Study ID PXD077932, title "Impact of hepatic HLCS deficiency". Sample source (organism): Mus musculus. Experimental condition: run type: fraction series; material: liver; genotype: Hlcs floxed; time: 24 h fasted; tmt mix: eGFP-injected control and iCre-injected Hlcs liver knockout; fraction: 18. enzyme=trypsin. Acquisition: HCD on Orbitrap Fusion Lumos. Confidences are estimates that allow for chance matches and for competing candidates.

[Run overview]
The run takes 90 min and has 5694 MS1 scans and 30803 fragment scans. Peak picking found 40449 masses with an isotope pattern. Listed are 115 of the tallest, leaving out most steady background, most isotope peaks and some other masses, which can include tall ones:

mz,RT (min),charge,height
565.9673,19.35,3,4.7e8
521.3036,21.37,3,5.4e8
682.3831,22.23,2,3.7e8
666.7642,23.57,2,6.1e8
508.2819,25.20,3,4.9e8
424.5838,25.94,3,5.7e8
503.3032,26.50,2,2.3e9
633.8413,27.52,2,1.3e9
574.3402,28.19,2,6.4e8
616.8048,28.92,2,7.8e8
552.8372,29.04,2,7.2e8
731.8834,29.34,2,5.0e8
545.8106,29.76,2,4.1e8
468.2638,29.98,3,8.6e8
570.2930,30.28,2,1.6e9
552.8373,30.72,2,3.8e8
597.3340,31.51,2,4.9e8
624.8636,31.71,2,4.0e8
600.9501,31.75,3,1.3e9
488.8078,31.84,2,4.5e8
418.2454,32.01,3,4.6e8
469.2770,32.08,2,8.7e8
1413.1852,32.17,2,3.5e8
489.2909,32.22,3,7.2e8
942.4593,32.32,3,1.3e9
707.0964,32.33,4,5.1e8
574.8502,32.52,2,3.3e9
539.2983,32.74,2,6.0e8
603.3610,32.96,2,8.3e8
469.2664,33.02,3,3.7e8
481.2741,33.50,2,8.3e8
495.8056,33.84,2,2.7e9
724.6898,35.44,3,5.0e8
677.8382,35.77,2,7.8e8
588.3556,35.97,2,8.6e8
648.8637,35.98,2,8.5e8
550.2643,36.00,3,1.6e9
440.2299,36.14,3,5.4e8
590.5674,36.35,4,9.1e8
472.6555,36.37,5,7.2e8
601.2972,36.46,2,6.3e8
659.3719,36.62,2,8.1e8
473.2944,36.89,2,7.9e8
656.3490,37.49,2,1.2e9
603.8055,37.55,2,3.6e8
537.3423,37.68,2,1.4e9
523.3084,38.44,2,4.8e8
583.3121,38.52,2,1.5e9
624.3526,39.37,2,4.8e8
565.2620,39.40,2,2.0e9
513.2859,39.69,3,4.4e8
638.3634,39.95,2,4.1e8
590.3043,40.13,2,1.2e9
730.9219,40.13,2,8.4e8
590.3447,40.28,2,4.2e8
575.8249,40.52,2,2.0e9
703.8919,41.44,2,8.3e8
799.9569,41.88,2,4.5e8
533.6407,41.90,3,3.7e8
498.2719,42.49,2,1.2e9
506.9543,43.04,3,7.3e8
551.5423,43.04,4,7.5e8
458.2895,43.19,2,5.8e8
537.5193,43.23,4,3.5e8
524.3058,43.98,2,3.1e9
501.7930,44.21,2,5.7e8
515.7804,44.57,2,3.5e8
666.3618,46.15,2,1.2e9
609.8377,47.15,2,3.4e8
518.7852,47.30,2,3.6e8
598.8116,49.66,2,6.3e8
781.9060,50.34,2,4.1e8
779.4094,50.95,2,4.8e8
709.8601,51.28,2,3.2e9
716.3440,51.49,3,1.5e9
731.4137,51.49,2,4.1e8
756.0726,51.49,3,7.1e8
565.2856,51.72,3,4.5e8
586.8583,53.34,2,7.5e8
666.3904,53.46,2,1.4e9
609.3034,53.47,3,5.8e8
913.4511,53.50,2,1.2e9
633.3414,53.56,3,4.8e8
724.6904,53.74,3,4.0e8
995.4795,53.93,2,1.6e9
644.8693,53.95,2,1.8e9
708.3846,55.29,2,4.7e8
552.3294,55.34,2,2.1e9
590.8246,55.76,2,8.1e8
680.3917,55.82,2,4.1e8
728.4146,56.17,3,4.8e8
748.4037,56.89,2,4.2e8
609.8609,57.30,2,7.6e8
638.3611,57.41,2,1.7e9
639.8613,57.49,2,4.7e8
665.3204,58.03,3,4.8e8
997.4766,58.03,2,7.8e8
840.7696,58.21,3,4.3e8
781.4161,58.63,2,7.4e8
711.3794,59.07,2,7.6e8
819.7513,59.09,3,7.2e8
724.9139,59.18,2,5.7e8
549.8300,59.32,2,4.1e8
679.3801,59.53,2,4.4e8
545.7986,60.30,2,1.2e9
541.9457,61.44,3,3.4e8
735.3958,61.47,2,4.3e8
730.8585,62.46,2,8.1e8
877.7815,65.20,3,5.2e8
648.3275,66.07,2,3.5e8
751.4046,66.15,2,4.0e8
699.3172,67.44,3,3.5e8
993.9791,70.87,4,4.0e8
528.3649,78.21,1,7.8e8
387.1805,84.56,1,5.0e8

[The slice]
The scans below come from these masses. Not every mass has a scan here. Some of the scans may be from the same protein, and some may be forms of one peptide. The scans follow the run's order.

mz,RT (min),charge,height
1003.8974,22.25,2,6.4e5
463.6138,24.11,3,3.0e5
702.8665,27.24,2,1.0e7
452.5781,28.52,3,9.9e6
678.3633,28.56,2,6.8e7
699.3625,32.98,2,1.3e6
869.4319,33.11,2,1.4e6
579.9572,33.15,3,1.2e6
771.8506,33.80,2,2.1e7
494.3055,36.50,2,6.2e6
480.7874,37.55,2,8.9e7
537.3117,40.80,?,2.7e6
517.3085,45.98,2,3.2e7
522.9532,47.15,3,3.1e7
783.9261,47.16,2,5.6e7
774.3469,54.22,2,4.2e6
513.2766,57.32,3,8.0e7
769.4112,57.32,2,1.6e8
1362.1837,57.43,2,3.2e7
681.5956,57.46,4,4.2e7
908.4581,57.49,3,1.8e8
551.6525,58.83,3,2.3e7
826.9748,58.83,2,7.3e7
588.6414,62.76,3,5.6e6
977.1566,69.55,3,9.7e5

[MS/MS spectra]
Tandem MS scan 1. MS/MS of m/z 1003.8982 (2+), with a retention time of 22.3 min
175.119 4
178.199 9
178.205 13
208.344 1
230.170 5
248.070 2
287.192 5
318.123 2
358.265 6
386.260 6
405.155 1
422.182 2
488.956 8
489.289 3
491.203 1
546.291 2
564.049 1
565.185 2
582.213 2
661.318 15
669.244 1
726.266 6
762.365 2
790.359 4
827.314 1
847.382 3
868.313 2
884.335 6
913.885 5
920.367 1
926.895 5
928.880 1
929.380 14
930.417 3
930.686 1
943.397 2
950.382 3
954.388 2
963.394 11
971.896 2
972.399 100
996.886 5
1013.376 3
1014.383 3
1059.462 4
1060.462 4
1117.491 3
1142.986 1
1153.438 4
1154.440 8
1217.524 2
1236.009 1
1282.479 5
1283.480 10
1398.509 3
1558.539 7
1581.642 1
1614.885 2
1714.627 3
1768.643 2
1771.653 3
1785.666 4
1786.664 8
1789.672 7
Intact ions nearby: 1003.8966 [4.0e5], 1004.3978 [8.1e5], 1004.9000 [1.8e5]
Fragment assignments:
175.119	y1
230.170	cleaved tag
287.192	b1
318.123	y2-NH3
358.265	a2
386.260	b2
405.155	y3-NH3
422.182	y3
546.291	b3
565.185	y4-NH3
582.213	y4
661.318	b4
669.244	y5
726.266	y6
762.365	a5
790.359	b5
827.314	y7
847.382	b6
884.335	y8
930.417	b7-CH4SO
971.896	precursor-CH4SO(2+)
1013.376	y9
1014.383	y9 13C
1059.462	b8-CH4SO
1060.462	b8-CH4SO 13C
1153.438	y11-CH4SO
1217.524	b10-CH4SO
1282.479	y12-CH4SO
Shortlist:
* (tmt)-GVC(cam)DEGM(ox)EGTGSC(cam)SC(cam)R, 0.99
From: Stabilin-2 (Stab2, Q8R4U0)

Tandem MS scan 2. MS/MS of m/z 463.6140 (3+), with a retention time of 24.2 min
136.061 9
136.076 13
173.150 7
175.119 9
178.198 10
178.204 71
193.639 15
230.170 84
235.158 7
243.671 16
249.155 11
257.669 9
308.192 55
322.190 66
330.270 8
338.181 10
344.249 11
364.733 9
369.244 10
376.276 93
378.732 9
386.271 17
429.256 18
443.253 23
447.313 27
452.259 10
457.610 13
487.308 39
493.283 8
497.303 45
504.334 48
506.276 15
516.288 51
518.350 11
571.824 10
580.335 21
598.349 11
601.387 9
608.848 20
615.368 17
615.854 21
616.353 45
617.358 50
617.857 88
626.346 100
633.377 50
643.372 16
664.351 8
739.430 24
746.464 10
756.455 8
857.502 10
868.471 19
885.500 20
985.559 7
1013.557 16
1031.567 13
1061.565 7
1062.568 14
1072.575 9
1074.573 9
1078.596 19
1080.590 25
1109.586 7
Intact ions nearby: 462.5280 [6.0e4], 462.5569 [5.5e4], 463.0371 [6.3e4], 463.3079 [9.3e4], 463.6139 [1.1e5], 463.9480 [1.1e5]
Fragment assignments:
193.639	b1(2+)
230.170	cleaved tag
249.155	b2-NH3(2+)
257.669	b2(2+)
322.190	b3(2+)
376.276	y1
378.732	b4(2+)
386.271	b1
443.253	b5(2+)
457.610	precursor-H2O(3+)
487.308	y2-NH3
493.283	y6-H2O(2+)
497.303	b2-NH3
504.334	y2
615.368	y3-H2O
616.353	y3-NH3
626.346	b3-NH3
633.377	y3
643.372	b3
739.430	b4-NH3
746.464	y4
756.455	b4
857.502	a5
868.471	b5-NH3
885.500	b5
985.559	y6-H2O
1013.557	b6
Shortlist:
* (tmt)-RQEIEQK(tmt), 0.99
From: Pinin (Pnn, O35691)

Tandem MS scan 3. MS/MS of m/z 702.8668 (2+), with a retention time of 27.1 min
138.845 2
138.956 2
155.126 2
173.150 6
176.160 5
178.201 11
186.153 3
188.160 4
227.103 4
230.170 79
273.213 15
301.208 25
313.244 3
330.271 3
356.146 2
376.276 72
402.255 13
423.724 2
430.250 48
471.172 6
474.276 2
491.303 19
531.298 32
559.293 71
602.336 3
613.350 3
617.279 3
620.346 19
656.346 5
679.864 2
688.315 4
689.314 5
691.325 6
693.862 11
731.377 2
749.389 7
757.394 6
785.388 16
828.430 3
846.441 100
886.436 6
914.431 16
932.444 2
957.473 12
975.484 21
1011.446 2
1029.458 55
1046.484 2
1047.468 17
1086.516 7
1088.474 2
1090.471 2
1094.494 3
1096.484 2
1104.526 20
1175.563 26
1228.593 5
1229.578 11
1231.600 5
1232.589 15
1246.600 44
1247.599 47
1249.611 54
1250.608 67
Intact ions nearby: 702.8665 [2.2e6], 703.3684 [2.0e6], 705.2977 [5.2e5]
Fragment assignments:
227.103	internal EP
230.170	cleaved tag
273.213	a1
301.208	b1
356.146	internal EEP
376.276	y1
402.255	a2
423.724	y5(2+)
430.250	b2
471.172	internal PEED
474.276	y2-NH3
491.303	y2
531.298	a3
559.293	b3
602.336	y3-H2O
620.346	y3
656.346	b4
693.862	precursor-H2O(2+)
731.377	y4-H2O
749.389	y4
757.394	a5
785.388	b5
828.430	y5-H2O
846.441	y5
886.436	a6
914.431	b6
957.473	y6-H2O
975.484	y6
1011.446	b7-H2O
1029.458	b7
1086.516	y7-H2O
1104.526	y7
Shortlist:
* (tmt)-AEEPEEDK(tmt), 0.99
From: Protein Noxp20 (Fam114a1, Q9D281)

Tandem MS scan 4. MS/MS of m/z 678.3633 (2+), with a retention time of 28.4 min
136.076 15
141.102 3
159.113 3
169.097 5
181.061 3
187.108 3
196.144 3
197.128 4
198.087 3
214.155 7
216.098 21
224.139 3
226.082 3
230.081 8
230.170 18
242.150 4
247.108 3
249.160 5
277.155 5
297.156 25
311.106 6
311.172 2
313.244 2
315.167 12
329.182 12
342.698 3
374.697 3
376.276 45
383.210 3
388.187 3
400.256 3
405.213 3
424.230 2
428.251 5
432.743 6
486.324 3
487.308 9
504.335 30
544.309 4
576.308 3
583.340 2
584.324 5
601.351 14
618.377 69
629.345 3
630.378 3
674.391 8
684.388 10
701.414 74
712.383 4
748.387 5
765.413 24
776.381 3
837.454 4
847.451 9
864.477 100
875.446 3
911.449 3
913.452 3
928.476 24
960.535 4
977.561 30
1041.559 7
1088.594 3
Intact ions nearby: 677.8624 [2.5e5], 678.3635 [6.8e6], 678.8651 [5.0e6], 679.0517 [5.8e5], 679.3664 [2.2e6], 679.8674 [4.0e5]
Fragment assignments:
136.076	immonium Y
159.113	a2
169.097	b2-H2O
187.108	b2
198.087	internal SQ-H2O
214.155	internal QL-CO
216.098	internal SQ
230.170	cleaved tag
242.150	internal QL
249.160	internal LY-CO
277.155	internal LY
297.156	b3-H2O
311.106	internal YM(ox)
311.172	internal SQL-H2O
315.167	b3
329.182	internal SQL
374.697	y4-NH3(2+)
376.276	y1
383.210	y4(2+)
400.256	a4
405.213	internal QLY
428.251	b4
486.324	y2-H2O
487.308	y2-NH3
504.335	y2
601.351	y3-NH3
618.377	y3
701.414	y4-CH4SO
748.387	y4-NH3
765.413	y4
864.477	y5-CH4SO
911.449	y5-NH3
928.476	y5
977.561	y6-CH4SO
1041.559	y6
Shortlist:
* VSQLYM(ox)NQK(tmt), 0.99
From: Glycogen phosphorylase, liver form (Pygl, Q9ET01)

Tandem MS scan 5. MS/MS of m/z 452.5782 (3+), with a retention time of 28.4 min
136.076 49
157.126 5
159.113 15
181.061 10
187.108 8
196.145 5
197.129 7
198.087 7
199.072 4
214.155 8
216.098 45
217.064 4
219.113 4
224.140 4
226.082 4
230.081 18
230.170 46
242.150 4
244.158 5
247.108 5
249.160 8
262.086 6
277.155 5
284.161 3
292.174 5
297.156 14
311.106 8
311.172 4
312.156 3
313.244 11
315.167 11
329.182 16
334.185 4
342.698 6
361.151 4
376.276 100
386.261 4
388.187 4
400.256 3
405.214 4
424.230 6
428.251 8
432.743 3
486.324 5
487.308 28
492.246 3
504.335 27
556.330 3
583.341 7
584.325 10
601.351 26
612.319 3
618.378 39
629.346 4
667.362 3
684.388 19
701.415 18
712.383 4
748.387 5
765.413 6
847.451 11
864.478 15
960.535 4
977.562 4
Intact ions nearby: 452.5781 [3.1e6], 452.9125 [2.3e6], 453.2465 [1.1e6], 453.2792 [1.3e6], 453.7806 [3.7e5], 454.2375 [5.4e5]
Same neutral mass as scan 4, in a different charge state and at about the same time. The peaks in common include scan 4's b2, b3, b4, y1, y2, y3 and y4.
Fragment assignments:
136.076	immonium Y
159.113	a2
187.108	b2
198.087	internal SQ-H2O
214.155	internal QL-CO
216.098	internal SQ
230.170	cleaved tag
242.150	internal QL
244.158	y2-NH3(2+)
249.160	internal LY-CO
262.086	internal M(ox)N
277.155	internal LY
297.156	b3-H2O
311.106	internal YM(ox)
311.172	internal SQL-H2O
315.167	b3
329.182	internal SQL
376.276	y1
400.256	a4
405.214	internal QLY
428.251	b4
486.324	y2-H2O
487.308	y2-NH3
492.246	internal SQLY
504.335	y2
601.351	y3-NH3
618.378	y3
701.415	y4-CH4SO
748.387	y4-NH3
765.413	y4
864.478	y5-CH4SO
977.562	y6-CH4SO
Shortlist:
* VSQLYM(ox)NQK(tmt), 0.99
From: Glycogen phosphorylase, liver form (Pygl, Q9ET01)

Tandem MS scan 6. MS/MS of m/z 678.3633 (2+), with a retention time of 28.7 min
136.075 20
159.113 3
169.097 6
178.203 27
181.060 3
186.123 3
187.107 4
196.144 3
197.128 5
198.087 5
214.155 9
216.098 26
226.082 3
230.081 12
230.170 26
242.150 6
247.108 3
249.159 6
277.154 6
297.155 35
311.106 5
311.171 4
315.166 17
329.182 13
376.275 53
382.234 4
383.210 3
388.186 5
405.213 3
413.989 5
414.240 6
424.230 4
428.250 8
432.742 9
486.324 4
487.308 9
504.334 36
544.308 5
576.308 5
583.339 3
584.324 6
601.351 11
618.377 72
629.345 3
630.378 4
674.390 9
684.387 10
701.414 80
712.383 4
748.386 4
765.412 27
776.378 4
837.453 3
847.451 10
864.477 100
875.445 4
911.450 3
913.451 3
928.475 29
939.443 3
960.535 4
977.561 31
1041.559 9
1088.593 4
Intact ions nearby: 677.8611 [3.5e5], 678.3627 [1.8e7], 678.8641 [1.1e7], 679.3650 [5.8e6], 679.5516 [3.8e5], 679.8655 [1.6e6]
The same precursor as scan 4 and at about the same time. Shared peaks include scan 4's b4, y1, y2, y3, y4, y4(2+), y5 and y6.
Fragment assignments:
136.075	immonium Y
159.113	a2
169.097	b2-H2O
187.107	b2
198.087	internal SQ-H2O
214.155	internal QL-CO
216.098	internal SQ
230.170	cleaved tag
242.150	internal QL
249.159	internal LY-CO
277.154	internal LY
297.155	b3-H2O
311.106	internal YM(ox)
311.171	internal SQL-H2O
315.166	b3
329.182	internal SQL
376.275	y1
383.210	y4(2+)
405.213	internal QLY
428.250	b4
486.324	y2-H2O
487.308	y2-NH3
504.334	y2
601.351	y3-NH3
618.377	y3
701.414	y4-CH4SO
748.386	y4-NH3
765.412	y4
864.477	y5-CH4SO
911.450	y5-NH3
928.475	y5
977.561	y6-CH4SO
1041.559	y6
Shortlist:
* VSQLYM(ox)NQK(tmt), 0.99
From: Glycogen phosphorylase, liver form (Pygl, Q9ET01)

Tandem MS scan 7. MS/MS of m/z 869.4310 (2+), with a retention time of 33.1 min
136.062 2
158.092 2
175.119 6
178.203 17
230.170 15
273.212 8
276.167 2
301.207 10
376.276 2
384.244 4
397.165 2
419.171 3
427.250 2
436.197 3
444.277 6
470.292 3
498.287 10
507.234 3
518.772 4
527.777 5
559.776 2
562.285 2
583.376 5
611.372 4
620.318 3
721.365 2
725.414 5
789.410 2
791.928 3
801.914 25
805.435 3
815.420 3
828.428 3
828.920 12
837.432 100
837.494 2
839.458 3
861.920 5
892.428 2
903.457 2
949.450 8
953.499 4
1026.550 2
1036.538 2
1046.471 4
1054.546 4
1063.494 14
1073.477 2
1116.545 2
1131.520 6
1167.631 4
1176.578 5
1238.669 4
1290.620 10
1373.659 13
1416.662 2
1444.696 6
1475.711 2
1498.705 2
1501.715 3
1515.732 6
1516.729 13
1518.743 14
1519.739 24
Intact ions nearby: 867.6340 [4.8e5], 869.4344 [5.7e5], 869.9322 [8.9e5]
Fragment assignments:
158.092	y1-NH3
175.119	y1
230.170	cleaved tag
273.212	a1
276.167	y2
301.207	b1
384.244	b2-CH4SO
419.171	y3-NH3
436.197	y3
498.287	b3-CH4SO
507.234	y4
562.285	b3
611.372	b4-CH4SO
620.318	y5
721.365	y6
725.414	b5-CH4SO
789.410	b5
828.428	b6-H2O
837.432	precursor-CH4SO(2+)
839.458	b7-CH4SO
892.428	y8
903.457	b7
949.450	y9
953.499	b8-CH4SO
1046.471	y10-NH3
1054.546	b9-CH4SO
1063.494	y10
1167.631	b10-CH4SO
1176.578	y11
1238.669	b11-CH4SO
1290.620	y12
1373.659	y13-CH4SO
1444.696	b12-H2O
Shortlist:
* (tmt)-AM(ox)NINGGNTLAC(cam)TR, 0.99
From: Succinate dehydrogenase [ubiquinone] iron-sulfur subunit, mitochondrial (Sdhb, Q9CQA3)

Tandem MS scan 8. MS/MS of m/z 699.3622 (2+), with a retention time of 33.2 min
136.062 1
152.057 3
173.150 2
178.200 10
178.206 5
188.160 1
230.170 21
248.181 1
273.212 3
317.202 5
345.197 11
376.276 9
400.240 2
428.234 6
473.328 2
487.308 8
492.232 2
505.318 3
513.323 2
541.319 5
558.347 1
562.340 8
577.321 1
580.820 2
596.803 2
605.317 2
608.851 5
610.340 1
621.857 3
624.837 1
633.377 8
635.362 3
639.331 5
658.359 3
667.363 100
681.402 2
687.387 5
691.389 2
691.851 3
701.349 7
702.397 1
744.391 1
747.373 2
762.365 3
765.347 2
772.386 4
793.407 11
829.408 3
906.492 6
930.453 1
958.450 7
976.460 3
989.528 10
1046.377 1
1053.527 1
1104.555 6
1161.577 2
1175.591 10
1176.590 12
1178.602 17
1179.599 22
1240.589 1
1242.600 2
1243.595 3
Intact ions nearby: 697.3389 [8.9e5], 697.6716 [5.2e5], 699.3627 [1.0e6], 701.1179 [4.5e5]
Fragment assignments:
230.170	cleaved tag
317.202	a1
345.197	b1
376.276	y1
428.234	b2-CH4SO
487.308	y2-H2O
492.232	b2
505.318	y2
541.319	b3-CH4SO
562.340	y3
577.321	a3
605.317	b3
633.377	y4
667.363	precursor-CH4SO(2+)
701.349	b4-CH4SO
765.347	b4
772.386	b5-CH4SO
793.407	y5
829.408	b6-CH4SO
906.492	y6
958.450	b7-CH4SO
989.528	y7-CH4SO
1053.527	y7
Shortlist:
* (tmt)-DM(ox)IC(cam)AGEK(tmt), 0.99
From: Mannan-binding lectin serine protease 1 (Masp1, P98064)

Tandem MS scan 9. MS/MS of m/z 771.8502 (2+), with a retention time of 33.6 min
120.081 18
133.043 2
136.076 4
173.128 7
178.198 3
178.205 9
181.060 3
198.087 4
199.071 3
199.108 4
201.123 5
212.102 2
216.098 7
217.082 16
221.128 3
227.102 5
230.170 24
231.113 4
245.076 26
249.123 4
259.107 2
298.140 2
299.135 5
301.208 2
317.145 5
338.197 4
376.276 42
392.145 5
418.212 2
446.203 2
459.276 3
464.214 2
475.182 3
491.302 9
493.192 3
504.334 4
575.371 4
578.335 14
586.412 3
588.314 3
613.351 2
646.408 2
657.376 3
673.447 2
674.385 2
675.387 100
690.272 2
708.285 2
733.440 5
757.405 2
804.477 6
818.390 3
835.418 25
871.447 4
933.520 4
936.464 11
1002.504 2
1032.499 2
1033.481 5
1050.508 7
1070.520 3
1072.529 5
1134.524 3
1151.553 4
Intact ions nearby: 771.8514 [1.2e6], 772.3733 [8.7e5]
Fragment assignments:
120.081	immonium F
133.043	immonium C(cam)
198.087	internal TN-H2O
216.098	internal TN
217.082	a2
221.128	internal FT-CO
230.170	cleaved tag
231.113	internal FT-H2O
245.076	b2
249.123	internal FT
299.135	internal TNT-H2O
317.145	internal TNT
376.276	y1
392.145	b3
418.212	y5(2+)
464.214	internal FTNT
475.182	b4-H2O
491.302	y2
493.192	b4
578.335	y3
657.376	y4-H2O
675.387	y4
690.272	b6-H2O
708.285	b6
818.390	y5-NH3
835.418	y5
936.464	y6
1032.499	y7-H2O
1033.481	y7-NH3
1050.508	y7
1134.524	y8-NH3
1151.553	y8
Shortlist:
* DEFTNTC(cam)PSDK(tmt), 0.99
From: Chloride intracellular channel protein 4 (Clic4, Q9QYB1)

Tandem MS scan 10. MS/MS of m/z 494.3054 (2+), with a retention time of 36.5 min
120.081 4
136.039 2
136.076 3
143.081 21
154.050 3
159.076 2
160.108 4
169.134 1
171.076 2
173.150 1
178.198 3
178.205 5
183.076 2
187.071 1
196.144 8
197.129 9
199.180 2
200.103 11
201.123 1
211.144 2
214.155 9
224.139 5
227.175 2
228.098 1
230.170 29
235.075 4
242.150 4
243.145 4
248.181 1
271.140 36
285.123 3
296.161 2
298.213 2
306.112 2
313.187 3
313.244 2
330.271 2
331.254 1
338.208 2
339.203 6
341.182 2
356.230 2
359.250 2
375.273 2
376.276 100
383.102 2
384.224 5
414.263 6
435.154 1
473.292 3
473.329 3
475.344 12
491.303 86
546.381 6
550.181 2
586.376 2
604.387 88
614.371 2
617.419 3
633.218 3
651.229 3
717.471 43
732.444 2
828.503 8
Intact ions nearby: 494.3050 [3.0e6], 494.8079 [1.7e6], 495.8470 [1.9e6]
Fragment assignments:
143.081	b2
199.180	internal LL-CO
200.103	internal AQ
214.155	internal QL-CO
227.175	internal LL
230.170	cleaved tag
242.150	internal QL
243.145	a3
271.140	b3
313.187	internal AQL
356.230	a4
359.250	y1-NH3
376.276	y1
384.224	b4
414.263	y5-H2O(2+)
473.292	y2-H2O
491.303	y2
586.376	y3-H2O
604.387	y3
717.471	y4
828.503	y5-NH3
Shortlist:
* AAQLLDK(tmt), 0.98
From: BOS complex subunit NCLN (Ncln, Q8VCM8)

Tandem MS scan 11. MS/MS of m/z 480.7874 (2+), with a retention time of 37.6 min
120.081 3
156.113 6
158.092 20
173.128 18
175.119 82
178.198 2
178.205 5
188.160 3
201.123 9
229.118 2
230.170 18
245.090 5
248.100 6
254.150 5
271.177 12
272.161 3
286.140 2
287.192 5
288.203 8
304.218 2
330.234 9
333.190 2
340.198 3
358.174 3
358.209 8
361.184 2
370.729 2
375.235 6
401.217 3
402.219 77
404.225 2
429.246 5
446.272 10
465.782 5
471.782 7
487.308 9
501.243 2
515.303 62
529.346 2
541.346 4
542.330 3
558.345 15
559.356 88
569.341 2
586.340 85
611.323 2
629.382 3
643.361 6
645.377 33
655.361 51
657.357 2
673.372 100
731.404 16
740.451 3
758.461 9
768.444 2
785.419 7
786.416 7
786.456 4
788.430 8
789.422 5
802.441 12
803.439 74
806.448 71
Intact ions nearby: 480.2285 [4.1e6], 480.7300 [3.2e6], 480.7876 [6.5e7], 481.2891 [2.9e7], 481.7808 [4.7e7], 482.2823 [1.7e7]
Fragment assignments:
158.092	y1-NH3
173.128	internal SI-CO
175.119	y1
201.123	internal SI
229.118	internal DL
230.170	cleaved tag
254.150	internal LAS-H2O
271.177	y2-NH3
272.161	internal LAS
287.192	b1
288.203	y2
358.209	y3-NH3
375.235	y3
402.219	b2
429.246	y4-NH3
446.272	y4
471.782	precursor-H2O(2+)
487.308	a3
515.303	b3
541.346	y5-H2O
542.330	y5-NH3
558.345	a4
559.356	y5
586.340	b4
645.377	a5
655.361	b5-H2O
657.357	y6-NH3
673.372	b5
758.461	a6
768.444	b6-H2O
786.456	b6
Shortlist:
* (tmt)-GDLASIR, 0.99
From: Fatty acid synthase (Fasn, P19096)

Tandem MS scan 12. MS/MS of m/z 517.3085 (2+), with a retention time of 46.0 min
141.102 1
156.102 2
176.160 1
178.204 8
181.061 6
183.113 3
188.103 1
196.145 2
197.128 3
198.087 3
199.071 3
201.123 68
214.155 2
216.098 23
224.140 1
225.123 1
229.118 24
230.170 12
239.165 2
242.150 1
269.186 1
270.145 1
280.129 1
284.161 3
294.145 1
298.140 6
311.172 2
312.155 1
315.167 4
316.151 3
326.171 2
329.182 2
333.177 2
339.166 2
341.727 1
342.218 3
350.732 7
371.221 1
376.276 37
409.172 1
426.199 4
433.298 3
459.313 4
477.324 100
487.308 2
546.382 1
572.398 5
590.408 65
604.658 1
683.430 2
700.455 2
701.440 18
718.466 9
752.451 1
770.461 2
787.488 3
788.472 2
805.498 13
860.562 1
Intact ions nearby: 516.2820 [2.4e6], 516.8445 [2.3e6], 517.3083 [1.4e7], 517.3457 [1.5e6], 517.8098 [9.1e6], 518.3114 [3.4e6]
Fragment assignments:
188.103	internal SQ-CO
198.087	internal SQ-H2O
201.123	a2
214.155	internal QL-CO
216.098	internal SQ
229.118	b2
230.170	cleaved tag
242.150	internal QL
298.140	b3-H2O
311.172	internal LSQ-H2O
316.151	b3
329.182	internal LSQ
350.732	y4-H2O(2+)
376.276	y1
426.199	b4-H2O
459.313	y2-H2O
477.324	y2
572.398	y3-H2O
590.408	y3
700.455	y4-H2O
701.440	y4-NH3
718.466	y4
787.488	y5-H2O
788.472	y5-NH3
805.498	y5
Shortlist:
* DLSQLTK(tmt), 0.98
From: Glycogen phosphorylase, liver form (Pygl, Q9ET01) (or a close relative)

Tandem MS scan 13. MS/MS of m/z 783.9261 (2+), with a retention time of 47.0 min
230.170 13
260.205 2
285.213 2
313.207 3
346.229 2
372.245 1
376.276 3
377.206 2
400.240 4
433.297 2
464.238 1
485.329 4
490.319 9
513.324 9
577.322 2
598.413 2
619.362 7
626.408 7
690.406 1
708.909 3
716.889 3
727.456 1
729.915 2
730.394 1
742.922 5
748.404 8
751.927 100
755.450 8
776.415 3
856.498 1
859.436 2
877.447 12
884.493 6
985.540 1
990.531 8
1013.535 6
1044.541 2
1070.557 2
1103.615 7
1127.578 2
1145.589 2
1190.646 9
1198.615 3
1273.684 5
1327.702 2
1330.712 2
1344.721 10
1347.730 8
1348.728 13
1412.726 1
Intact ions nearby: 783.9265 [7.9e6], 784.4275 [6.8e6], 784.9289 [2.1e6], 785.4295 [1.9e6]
Fragment assignments:
230.170	cleaved tag
376.276	y1
377.206	b1
400.240	b2-CH4SO
433.297	y2
464.238	b2
490.319	y3
513.324	b3-CH4SO
577.322	b3
619.362	y4
626.408	b4-CH4SO
690.406	b4
730.394	y5-H2O
748.404	y5
751.927	precursor-CH4SO(2+)
755.450	b5-CH4SO
859.436	y6-H2O
877.447	y6
884.493	b6-CH4SO
990.531	y7
1013.535	b7-CH4SO
1070.557	b8-CH4SO
1103.615	y8
1127.578	b9-CH4SO
1190.646	y9
Shortlist:
* (tmt)-M(ox)SLIEEEGGK(tmt), 0.99
From: Glycogen phosphorylase, liver form (Pygl, Q9ET01)

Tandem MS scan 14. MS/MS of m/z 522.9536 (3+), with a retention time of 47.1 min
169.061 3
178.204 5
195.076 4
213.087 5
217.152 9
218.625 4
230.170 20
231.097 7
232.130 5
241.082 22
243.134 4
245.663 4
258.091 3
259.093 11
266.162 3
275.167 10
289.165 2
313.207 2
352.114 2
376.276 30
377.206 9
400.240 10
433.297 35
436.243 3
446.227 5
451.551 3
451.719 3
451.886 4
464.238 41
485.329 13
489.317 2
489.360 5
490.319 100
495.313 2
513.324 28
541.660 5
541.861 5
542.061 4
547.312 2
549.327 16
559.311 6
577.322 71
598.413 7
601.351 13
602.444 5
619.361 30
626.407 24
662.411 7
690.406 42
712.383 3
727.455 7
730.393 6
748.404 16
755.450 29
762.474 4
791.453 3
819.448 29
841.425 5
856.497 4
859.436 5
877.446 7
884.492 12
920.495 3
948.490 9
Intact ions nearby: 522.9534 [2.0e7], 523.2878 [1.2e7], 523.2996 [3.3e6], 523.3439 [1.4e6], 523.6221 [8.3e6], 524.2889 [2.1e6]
The same neutral mass as scan 13, in a different charge state and at about the same time. The peaks in common include scan 13's b3, b4, y1, y2, y3, y4, y5 and y6.
Fragment assignments:
217.152	y2(2+)
230.170	cleaved tag
231.097	internal EE-CO
241.082	internal EE-H2O
243.134	internal IE
245.663	y3(2+)
259.093	internal EE
376.276	y1
377.206	b1
400.240	b2-CH4SO
433.297	y2
436.243	a2
446.227	b2-H2O
464.238	b2
490.319	y3
513.324	b3-CH4SO
549.327	a3
559.311	b3-H2O
577.322	b3
601.351	y4-H2O
619.361	y4
626.407	b4-CH4SO
662.411	a4
690.406	b4
730.393	y5-H2O
748.404	y5
755.450	b5-CH4SO
791.453	a5
819.448	b5
859.436	y6-H2O
877.446	y6
884.492	b6-CH4SO
920.495	a6
948.490	b6
Shortlist:
* (tmt)-M(ox)SLIEEEGGK(tmt), 0.99
From: Glycogen phosphorylase, liver form (Pygl, Q9ET01)

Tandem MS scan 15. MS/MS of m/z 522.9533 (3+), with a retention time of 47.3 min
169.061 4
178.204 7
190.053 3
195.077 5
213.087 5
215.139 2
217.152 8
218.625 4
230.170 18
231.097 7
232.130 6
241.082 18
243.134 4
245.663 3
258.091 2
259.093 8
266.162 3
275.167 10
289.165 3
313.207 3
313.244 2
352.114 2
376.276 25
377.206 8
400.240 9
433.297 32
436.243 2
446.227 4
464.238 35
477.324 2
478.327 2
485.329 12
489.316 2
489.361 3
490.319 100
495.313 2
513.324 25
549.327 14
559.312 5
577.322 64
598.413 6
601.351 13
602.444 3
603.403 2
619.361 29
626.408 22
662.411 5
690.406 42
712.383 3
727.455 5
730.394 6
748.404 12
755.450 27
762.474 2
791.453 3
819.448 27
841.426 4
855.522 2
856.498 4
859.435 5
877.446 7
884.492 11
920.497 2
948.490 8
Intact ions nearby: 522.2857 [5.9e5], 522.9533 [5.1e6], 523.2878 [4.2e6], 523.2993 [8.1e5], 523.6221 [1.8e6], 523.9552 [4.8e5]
Same neutral mass as scan 13, in a different charge state and at about the same time. The peaks in common include that scan's b3, b4, y1, y2, y3, y4, y5 and y6.
Fragment assignments:
215.139	internal IE-CO
217.152	y2(2+)
230.170	cleaved tag
231.097	internal EE-CO
241.082	internal EE-H2O
243.134	internal IE
245.663	y3(2+)
259.093	internal EE
376.276	y1
377.206	b1
400.240	b2-CH4SO
433.297	y2
436.243	a2
446.227	b2-H2O
464.238	b2
490.319	y3
513.324	b3-CH4SO
549.327	a3
559.312	b3-H2O
577.322	b3
601.351	y4-H2O
619.361	y4
626.408	b4-CH4SO
662.411	a4
690.406	b4
730.394	y5-H2O
748.404	y5
755.450	b5-CH4SO
791.453	a5
819.448	b5
859.435	y6-H2O
877.446	y6
884.492	b6-CH4SO
920.497	a6
948.490	b6
Shortlist:
* (tmt)-M(ox)SLIEEEGGK(tmt), 0.99
From: Glycogen phosphorylase, liver form (Pygl, Q9ET01)

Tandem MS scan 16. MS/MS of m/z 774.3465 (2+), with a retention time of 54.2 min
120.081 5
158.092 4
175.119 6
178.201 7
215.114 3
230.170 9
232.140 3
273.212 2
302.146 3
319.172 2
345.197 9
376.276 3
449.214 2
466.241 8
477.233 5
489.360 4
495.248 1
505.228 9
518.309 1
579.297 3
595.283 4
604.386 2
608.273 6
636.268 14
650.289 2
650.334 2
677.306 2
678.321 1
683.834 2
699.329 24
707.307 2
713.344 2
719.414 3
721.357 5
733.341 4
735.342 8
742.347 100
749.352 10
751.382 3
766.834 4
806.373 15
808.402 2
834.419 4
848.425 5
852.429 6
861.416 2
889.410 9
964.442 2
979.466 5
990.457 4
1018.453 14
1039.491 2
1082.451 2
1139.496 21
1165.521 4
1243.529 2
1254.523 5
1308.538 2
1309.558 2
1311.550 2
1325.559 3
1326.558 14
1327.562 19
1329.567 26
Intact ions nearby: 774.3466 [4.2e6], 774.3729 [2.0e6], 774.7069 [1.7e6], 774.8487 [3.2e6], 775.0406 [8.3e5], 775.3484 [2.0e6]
Fragment assignments:
120.081	immonium F
158.092	y1-NH3
175.119	y1
215.114	y2-NH3
230.170	cleaved tag
232.140	y2
302.146	y3-NH3
319.172	y3
345.197	b1
449.214	y4-NH3
466.241	y4
477.233	a2
505.228	b2
595.283	y5
608.273	a3
636.268	b3
678.321	y6-CH4SO
721.357	a4
735.342	y7-CH4SO
742.347	precursor-CH4SO(2+)
749.352	b4
806.373	b5
848.425	y8-CH4SO
889.410	b6-CH4SO
979.466	y9-CH4SO
1018.453	b7-CH4SO
1082.451	b7
1139.496	y10-CH4SO
1165.521	b8-CH4SO
Shortlist:
* (tmt)-DC(cam)MLGM(ox)EFSGR, 0.99
From: Fatty acid synthase (Fasn, P19096)

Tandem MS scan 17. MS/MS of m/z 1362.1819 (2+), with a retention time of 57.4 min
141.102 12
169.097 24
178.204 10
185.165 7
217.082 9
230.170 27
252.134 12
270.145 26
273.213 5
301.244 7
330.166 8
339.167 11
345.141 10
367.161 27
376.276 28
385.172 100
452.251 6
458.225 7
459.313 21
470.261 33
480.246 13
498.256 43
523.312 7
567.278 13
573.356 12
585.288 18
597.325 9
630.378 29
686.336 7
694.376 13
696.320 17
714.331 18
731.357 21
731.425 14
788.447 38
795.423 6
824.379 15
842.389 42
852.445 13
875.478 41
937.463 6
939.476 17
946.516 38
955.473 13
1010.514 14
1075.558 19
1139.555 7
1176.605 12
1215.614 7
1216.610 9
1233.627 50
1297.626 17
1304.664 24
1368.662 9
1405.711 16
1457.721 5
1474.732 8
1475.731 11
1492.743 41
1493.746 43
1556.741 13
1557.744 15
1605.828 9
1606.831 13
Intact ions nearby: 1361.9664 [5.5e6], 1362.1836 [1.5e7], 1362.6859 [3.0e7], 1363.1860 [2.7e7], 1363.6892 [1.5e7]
Fragment assignments:
185.165	a2
230.170	cleaved tag
376.276	y1
459.313	y2-CH4SO
523.312	y2
573.356	y3-CH4SO
597.325	b6
630.378	y4-CH4SO
694.376	y4
731.425	y5-CH4SO
788.447	y6-CH4SO
795.423	y5
852.445	y6
875.478	y7-CH4SO
939.476	y7
946.516	y8-CH4SO
1010.514	y8
1075.558	y9-CH4SO
1139.555	y9
1176.605	y10-CH4SO
1233.627	y11-CH4SO
1297.626	y11
1304.664	y12-CH4SO
1368.662	y12
1405.711	y13-CH4SO
1492.743	y14-CH4SO
1493.746	y14-CH4SO 13C
1556.741	y14
1557.744	y14 13C
1605.828	y15-CH4SO
1606.831	y15-CH4SO 13C
Shortlist:
* VIPATDLSEQISTAGTEASGTGNM(ox)K(tmt), 0.90
From: Glycogen phosphorylase, liver form (Pygl, Q9ET01)

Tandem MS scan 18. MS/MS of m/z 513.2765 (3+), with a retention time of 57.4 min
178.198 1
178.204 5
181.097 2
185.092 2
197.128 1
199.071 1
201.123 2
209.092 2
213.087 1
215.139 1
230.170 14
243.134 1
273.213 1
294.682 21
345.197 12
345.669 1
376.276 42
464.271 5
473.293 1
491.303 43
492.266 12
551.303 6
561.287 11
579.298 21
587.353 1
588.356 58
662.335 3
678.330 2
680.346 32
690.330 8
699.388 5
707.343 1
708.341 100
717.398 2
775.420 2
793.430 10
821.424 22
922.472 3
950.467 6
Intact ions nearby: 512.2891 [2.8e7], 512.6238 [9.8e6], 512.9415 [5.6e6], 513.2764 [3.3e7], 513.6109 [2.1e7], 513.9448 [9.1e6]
Fragment assignments:
185.092	internal PD-CO
213.087	internal PD
215.139	internal EL-CO
230.170	cleaved tag
243.134	internal EL
294.682	y3(2+)
345.197	b1
376.276	y1
464.271	a2
473.293	y2-H2O
491.303	y2
492.266	b2
551.303	a3
561.287	b3-H2O
579.298	b3
588.356	y3
680.346	a4
690.330	b4-H2O
699.388	y4-H2O
708.341	b4
717.398	y4
793.430	a5
821.424	b5
922.472	a6
950.467	b6
Shortlist:
* (tmt)-DFSELEPDK(tmt), 0.99
From: Glycogen phosphorylase, liver form (Pygl, Q9ET01)

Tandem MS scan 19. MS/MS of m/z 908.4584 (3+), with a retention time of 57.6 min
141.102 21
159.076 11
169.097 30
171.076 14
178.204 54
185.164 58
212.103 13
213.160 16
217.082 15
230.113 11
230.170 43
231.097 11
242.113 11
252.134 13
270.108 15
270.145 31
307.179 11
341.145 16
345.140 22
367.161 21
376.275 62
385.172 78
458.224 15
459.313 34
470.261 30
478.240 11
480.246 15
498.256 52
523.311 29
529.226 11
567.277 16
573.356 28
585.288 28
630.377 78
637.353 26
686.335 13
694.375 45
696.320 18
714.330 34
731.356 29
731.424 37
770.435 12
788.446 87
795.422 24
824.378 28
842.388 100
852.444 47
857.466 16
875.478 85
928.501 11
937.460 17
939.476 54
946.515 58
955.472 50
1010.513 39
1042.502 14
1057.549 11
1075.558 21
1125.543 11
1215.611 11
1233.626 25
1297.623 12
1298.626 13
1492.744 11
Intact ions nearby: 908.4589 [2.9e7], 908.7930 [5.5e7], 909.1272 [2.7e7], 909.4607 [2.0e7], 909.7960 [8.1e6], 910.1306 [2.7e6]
The same neutral mass as scan 17, in a different charge state and at about the same time. Shared peaks include scan 17's y1, y2, y4, y5, y6, y7, y8 and y11.
Fragment assignments:
185.164	a2
212.103	internal TAG-H2O
213.160	b2
230.113	internal TAG
230.170	cleaved tag
252.134	internal PAT-H2O
270.145	internal PAT
345.140	internal SEQ
376.275	y1
385.172	internal PATD
458.224	internal LSEQ
459.313	y2-CH4SO
498.256	internal PATDL
523.311	y2
573.356	y3-CH4SO
585.288	internal PATDLS
630.377	y4-CH4SO
637.353	y3
694.375	y4
731.424	y5-CH4SO
788.446	y6-CH4SO
795.422	y5
852.444	y6
875.478	y7-CH4SO
939.476	y7
946.515	y8-CH4SO
1010.513	y8
1075.558	y9-CH4SO
1233.626	y11-CH4SO
1297.623	y11
1298.626	y11 13C
1492.744	y14-CH4SO
Shortlist:
* VIPATDLSEQISTAGTEASGTGNM(ox)K(tmt), 0.90
From: Glycogen phosphorylase, liver form (Pygl, Q9ET01)

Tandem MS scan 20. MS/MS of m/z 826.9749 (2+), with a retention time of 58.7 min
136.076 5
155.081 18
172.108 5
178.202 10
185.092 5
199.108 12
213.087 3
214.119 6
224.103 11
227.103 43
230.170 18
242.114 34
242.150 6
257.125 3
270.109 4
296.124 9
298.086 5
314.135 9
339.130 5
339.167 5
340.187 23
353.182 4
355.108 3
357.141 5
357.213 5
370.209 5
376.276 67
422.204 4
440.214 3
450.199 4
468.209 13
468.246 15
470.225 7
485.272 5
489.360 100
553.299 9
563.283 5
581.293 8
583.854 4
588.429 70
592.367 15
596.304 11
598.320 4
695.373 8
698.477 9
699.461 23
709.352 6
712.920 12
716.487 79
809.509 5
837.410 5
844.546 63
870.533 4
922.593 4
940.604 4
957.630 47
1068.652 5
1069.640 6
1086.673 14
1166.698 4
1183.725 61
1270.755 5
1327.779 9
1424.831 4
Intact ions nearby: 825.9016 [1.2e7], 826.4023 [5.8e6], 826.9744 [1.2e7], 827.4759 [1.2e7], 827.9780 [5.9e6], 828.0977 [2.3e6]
Fragment assignments:
155.081	internal PG
185.092	internal SP
199.108	internal PE-CO
213.087	internal DP
224.103	internal PGS-H2O
227.103	internal PE
230.170	cleaved tag
242.114	internal PGS
242.150	internal LQ
257.125	internal QQ
270.109	internal DPG
296.124	internal SPE-H2O
314.135	internal SPE
339.167	internal PGSP
340.187	internal PEL
357.141	internal DPGS
370.209	internal LQQ
376.276	y1
468.209	internal PGSPE
468.246	internal PELQ
470.225	b5
489.360	y2
581.293	internal PGSPEL
583.854	y8-NH3(2+)
588.429	y3
592.367	y8(2+)
596.304	internal PELQQ
695.373	internal PELQQV
698.477	y4-H2O
699.461	y4-NH3
712.920	y11(2+)
716.487	y4
844.546	y5
940.604	y6-NH3
957.630	y6
1068.652	y7-H2O
1069.640	y7-NH3
1086.673	y7
1166.698	y8-NH3
1183.725	y8
1270.755	y9
1327.779	y10
1424.831	y11
Shortlist:
* LDPGSPELQQVLK(tmt), 0.99
From: Fatty acid synthase (Fasn, P19096)

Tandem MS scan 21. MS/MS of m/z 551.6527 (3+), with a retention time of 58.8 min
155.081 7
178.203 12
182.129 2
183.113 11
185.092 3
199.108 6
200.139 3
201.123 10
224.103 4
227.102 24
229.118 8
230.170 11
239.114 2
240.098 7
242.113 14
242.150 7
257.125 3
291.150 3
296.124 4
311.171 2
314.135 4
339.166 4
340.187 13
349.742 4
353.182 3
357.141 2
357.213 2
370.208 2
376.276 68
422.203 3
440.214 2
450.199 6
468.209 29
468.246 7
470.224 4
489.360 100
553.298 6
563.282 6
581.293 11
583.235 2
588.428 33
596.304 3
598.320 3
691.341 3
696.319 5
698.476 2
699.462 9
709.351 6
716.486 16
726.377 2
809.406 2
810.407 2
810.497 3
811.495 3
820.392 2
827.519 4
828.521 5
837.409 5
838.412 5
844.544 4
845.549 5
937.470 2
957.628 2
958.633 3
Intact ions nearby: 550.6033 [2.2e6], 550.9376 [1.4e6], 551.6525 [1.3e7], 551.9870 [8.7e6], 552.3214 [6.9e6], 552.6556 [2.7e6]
The same neutral mass as scan 20, at another charge and at about the same time. Shared peaks include that scan's b5, y1, y2, y3, y4, y5 and y6.
Fragment assignments:
155.081	internal PG
185.092	internal SP
199.108	internal PE-CO
201.123	a2
224.103	internal PGS-H2O
227.102	internal PE
229.118	b2
230.170	cleaved tag
242.113	internal PGS
242.150	internal LQ
257.125	internal QQ
296.124	internal SPE-H2O
314.135	internal SPE
339.166	internal PGSP
340.187	internal PEL
357.141	internal DPGS
370.208	internal LQQ
376.276	y1
468.209	internal PGSPE
468.246	internal PELQ
470.224	b5
489.360	y2
581.293	internal PGSPEL
588.428	y3
596.304	internal PELQQ
696.319	b7
698.476	y4-H2O
699.462	y4-NH3
716.486	y4
809.406	b8
810.407	b8 13C
827.519	y5-NH3
828.521	y5-NH3 13C
844.544	y5
937.470	b9
957.628	y6
Shortlist:
* LDPGSPELQQVLK(tmt), 0.99
From: Fatty acid synthase (Fasn, P19096)

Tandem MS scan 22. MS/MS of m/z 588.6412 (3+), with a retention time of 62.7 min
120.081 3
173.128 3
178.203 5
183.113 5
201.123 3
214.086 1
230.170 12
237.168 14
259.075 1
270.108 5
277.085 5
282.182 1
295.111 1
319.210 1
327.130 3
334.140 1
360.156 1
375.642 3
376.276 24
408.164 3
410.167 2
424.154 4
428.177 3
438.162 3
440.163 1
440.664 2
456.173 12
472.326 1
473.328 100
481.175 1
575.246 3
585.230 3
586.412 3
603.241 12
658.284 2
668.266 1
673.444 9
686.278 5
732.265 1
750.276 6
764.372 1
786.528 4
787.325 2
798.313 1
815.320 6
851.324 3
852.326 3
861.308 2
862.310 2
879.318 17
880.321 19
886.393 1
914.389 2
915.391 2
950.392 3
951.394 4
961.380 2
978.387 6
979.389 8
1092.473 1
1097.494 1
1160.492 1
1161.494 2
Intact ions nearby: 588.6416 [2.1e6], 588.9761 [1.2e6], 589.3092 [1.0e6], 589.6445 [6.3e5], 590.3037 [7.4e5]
Fragment assignments: none made
Shortlist: no confident match

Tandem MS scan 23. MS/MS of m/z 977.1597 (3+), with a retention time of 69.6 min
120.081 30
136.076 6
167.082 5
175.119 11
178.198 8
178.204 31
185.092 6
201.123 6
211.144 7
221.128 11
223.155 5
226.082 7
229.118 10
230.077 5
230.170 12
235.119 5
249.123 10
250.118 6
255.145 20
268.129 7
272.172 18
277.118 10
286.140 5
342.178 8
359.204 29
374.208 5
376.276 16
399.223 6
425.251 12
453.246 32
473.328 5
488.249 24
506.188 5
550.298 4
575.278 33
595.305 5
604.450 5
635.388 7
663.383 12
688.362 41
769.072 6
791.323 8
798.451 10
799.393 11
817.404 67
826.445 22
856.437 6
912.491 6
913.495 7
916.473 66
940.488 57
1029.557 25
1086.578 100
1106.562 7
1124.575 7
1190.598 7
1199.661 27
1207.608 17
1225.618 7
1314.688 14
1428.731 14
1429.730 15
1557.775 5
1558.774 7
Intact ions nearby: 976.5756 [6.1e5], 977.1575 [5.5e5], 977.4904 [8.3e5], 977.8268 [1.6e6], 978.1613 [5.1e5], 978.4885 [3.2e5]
Fragment assignments:
120.081	immonium F
136.076	immonium Y
175.119	y1
185.092	b2-H2O
201.123	internal LS
211.144	internal PL
221.128	internal TF-CO
229.118	internal DL
230.077	internal ND
235.119	internal HP
249.123	internal TF
255.145	y2-NH3
268.129	internal PST-H2O
272.172	y2
277.118	internal FE
286.140	internal PST
342.178	y3-NH3
359.204	y3
374.208	internal PLY
399.223	internal DLGL
425.251	a4
453.246	b4
488.249	y4
506.188	internal FEND
550.298	b5
575.278	y5
635.388	a6
663.383	b6
688.362	y6
798.451	a7
799.393	y7-H2O
817.404	y7
826.445	b7
912.491	a8
913.495	a8 13C
916.473	y8
940.488	b8
1029.557	y9
1086.578	y10
1106.562	b10-H2O
1124.575	b10
1199.661	y11
1207.608	b11-H2O
1225.618	b11
1314.688	y12
1428.731	y13
1429.730	y13 13C
1557.775	y14
1558.774	y14 13C
Shortlist:
* TTLHPLYNPSTFENDLGLVELSESPR, 0.99
From: Mannan-binding lectin serine protease 1 (Masp1, P98064)

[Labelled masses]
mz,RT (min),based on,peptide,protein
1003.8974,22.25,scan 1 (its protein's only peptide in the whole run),(tmt)-GVC(cam)DEGM(ox)EGTGSC(cam)SC(cam)R,Stab2 (rests on one peptide)
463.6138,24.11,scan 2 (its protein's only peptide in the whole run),(tmt)-RQEIEQK(tmt),Pnn (rests on one peptide)
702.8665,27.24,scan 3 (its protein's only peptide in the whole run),(tmt)-AEEPEEDK(tmt),Fam114a1 (rests on one peptide)
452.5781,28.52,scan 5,VSQLYM(ox)NQK(tmt),Pygl
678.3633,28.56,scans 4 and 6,VSQLYM(ox)NQK(tmt),Pygl
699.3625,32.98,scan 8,(tmt)-DM(ox)IC(cam)AGEK(tmt),Masp1
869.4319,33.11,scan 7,(tmt)-AM(ox)NINGGNTLAC(cam)TR,Sdhb
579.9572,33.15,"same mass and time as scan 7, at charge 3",(tmt)-AM(ox)NINGGNTLAC(cam)TR,Sdhb
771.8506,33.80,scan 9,DEFTNTC(cam)PSDK(tmt),Clic4
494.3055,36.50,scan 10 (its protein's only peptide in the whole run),AAQLLDK(tmt),Ncln (rests on one peptide)
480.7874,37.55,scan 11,(tmt)-GDLASIR,Fasn
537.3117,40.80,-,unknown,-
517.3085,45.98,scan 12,DLSQLTK(tmt),Pygl (or a close relative)
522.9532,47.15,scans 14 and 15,(tmt)-M(ox)SLIEEEGGK(tmt),Pygl
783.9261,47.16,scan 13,(tmt)-M(ox)SLIEEEGGK(tmt),Pygl
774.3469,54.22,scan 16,(tmt)-DC(cam)MLGM(ox)EFSGR,Fasn
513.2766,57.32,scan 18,(tmt)-DFSELEPDK(tmt),Pygl
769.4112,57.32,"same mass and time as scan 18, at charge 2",(tmt)-DFSELEPDK(tmt),Pygl
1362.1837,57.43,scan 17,VIPATDLSEQISTAGTEASGTGNM(ox)K(tmt),Pygl
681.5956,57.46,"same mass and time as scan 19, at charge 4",VIPATDLSEQISTAGTEASGTGNM(ox)K(tmt),Pygl
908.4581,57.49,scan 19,VIPATDLSEQISTAGTEASGTGNM(ox)K(tmt),Pygl
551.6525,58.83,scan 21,LDPGSPELQQVLK(tmt),Fasn
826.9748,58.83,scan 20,LDPGSPELQQVLK(tmt),Fasn
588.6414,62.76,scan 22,unknown,-
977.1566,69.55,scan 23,TTLHPLYNPSTFENDLGLVELSESPR,Masp1

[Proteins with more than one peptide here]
- Scans 4, 5, 6, 12, 13, 14, 15, 17, 18 and 19: 5 peptides of Glycogen phosphorylase, liver form (Pygl, Q9ET01). These scans cover residues 429-438, 471-479, 515-521, 657-681 and 788-796 of its 850 residues. 1 of the peptides could also come from a close relative.
- Scans 8 and 23: 2 peptides of Mannan-binding lectin serine protease 1 (Masp1, P98064). These scans cover residues 543-568 and 633-640 of its 704 residues.
- Scans 11, 16, 20 and 21: 3 peptides of Fatty acid synthase (Fasn, P19096). These scans cover residues 1479-1491, 1532-1538 and 1589-1599 of its 2504 residues.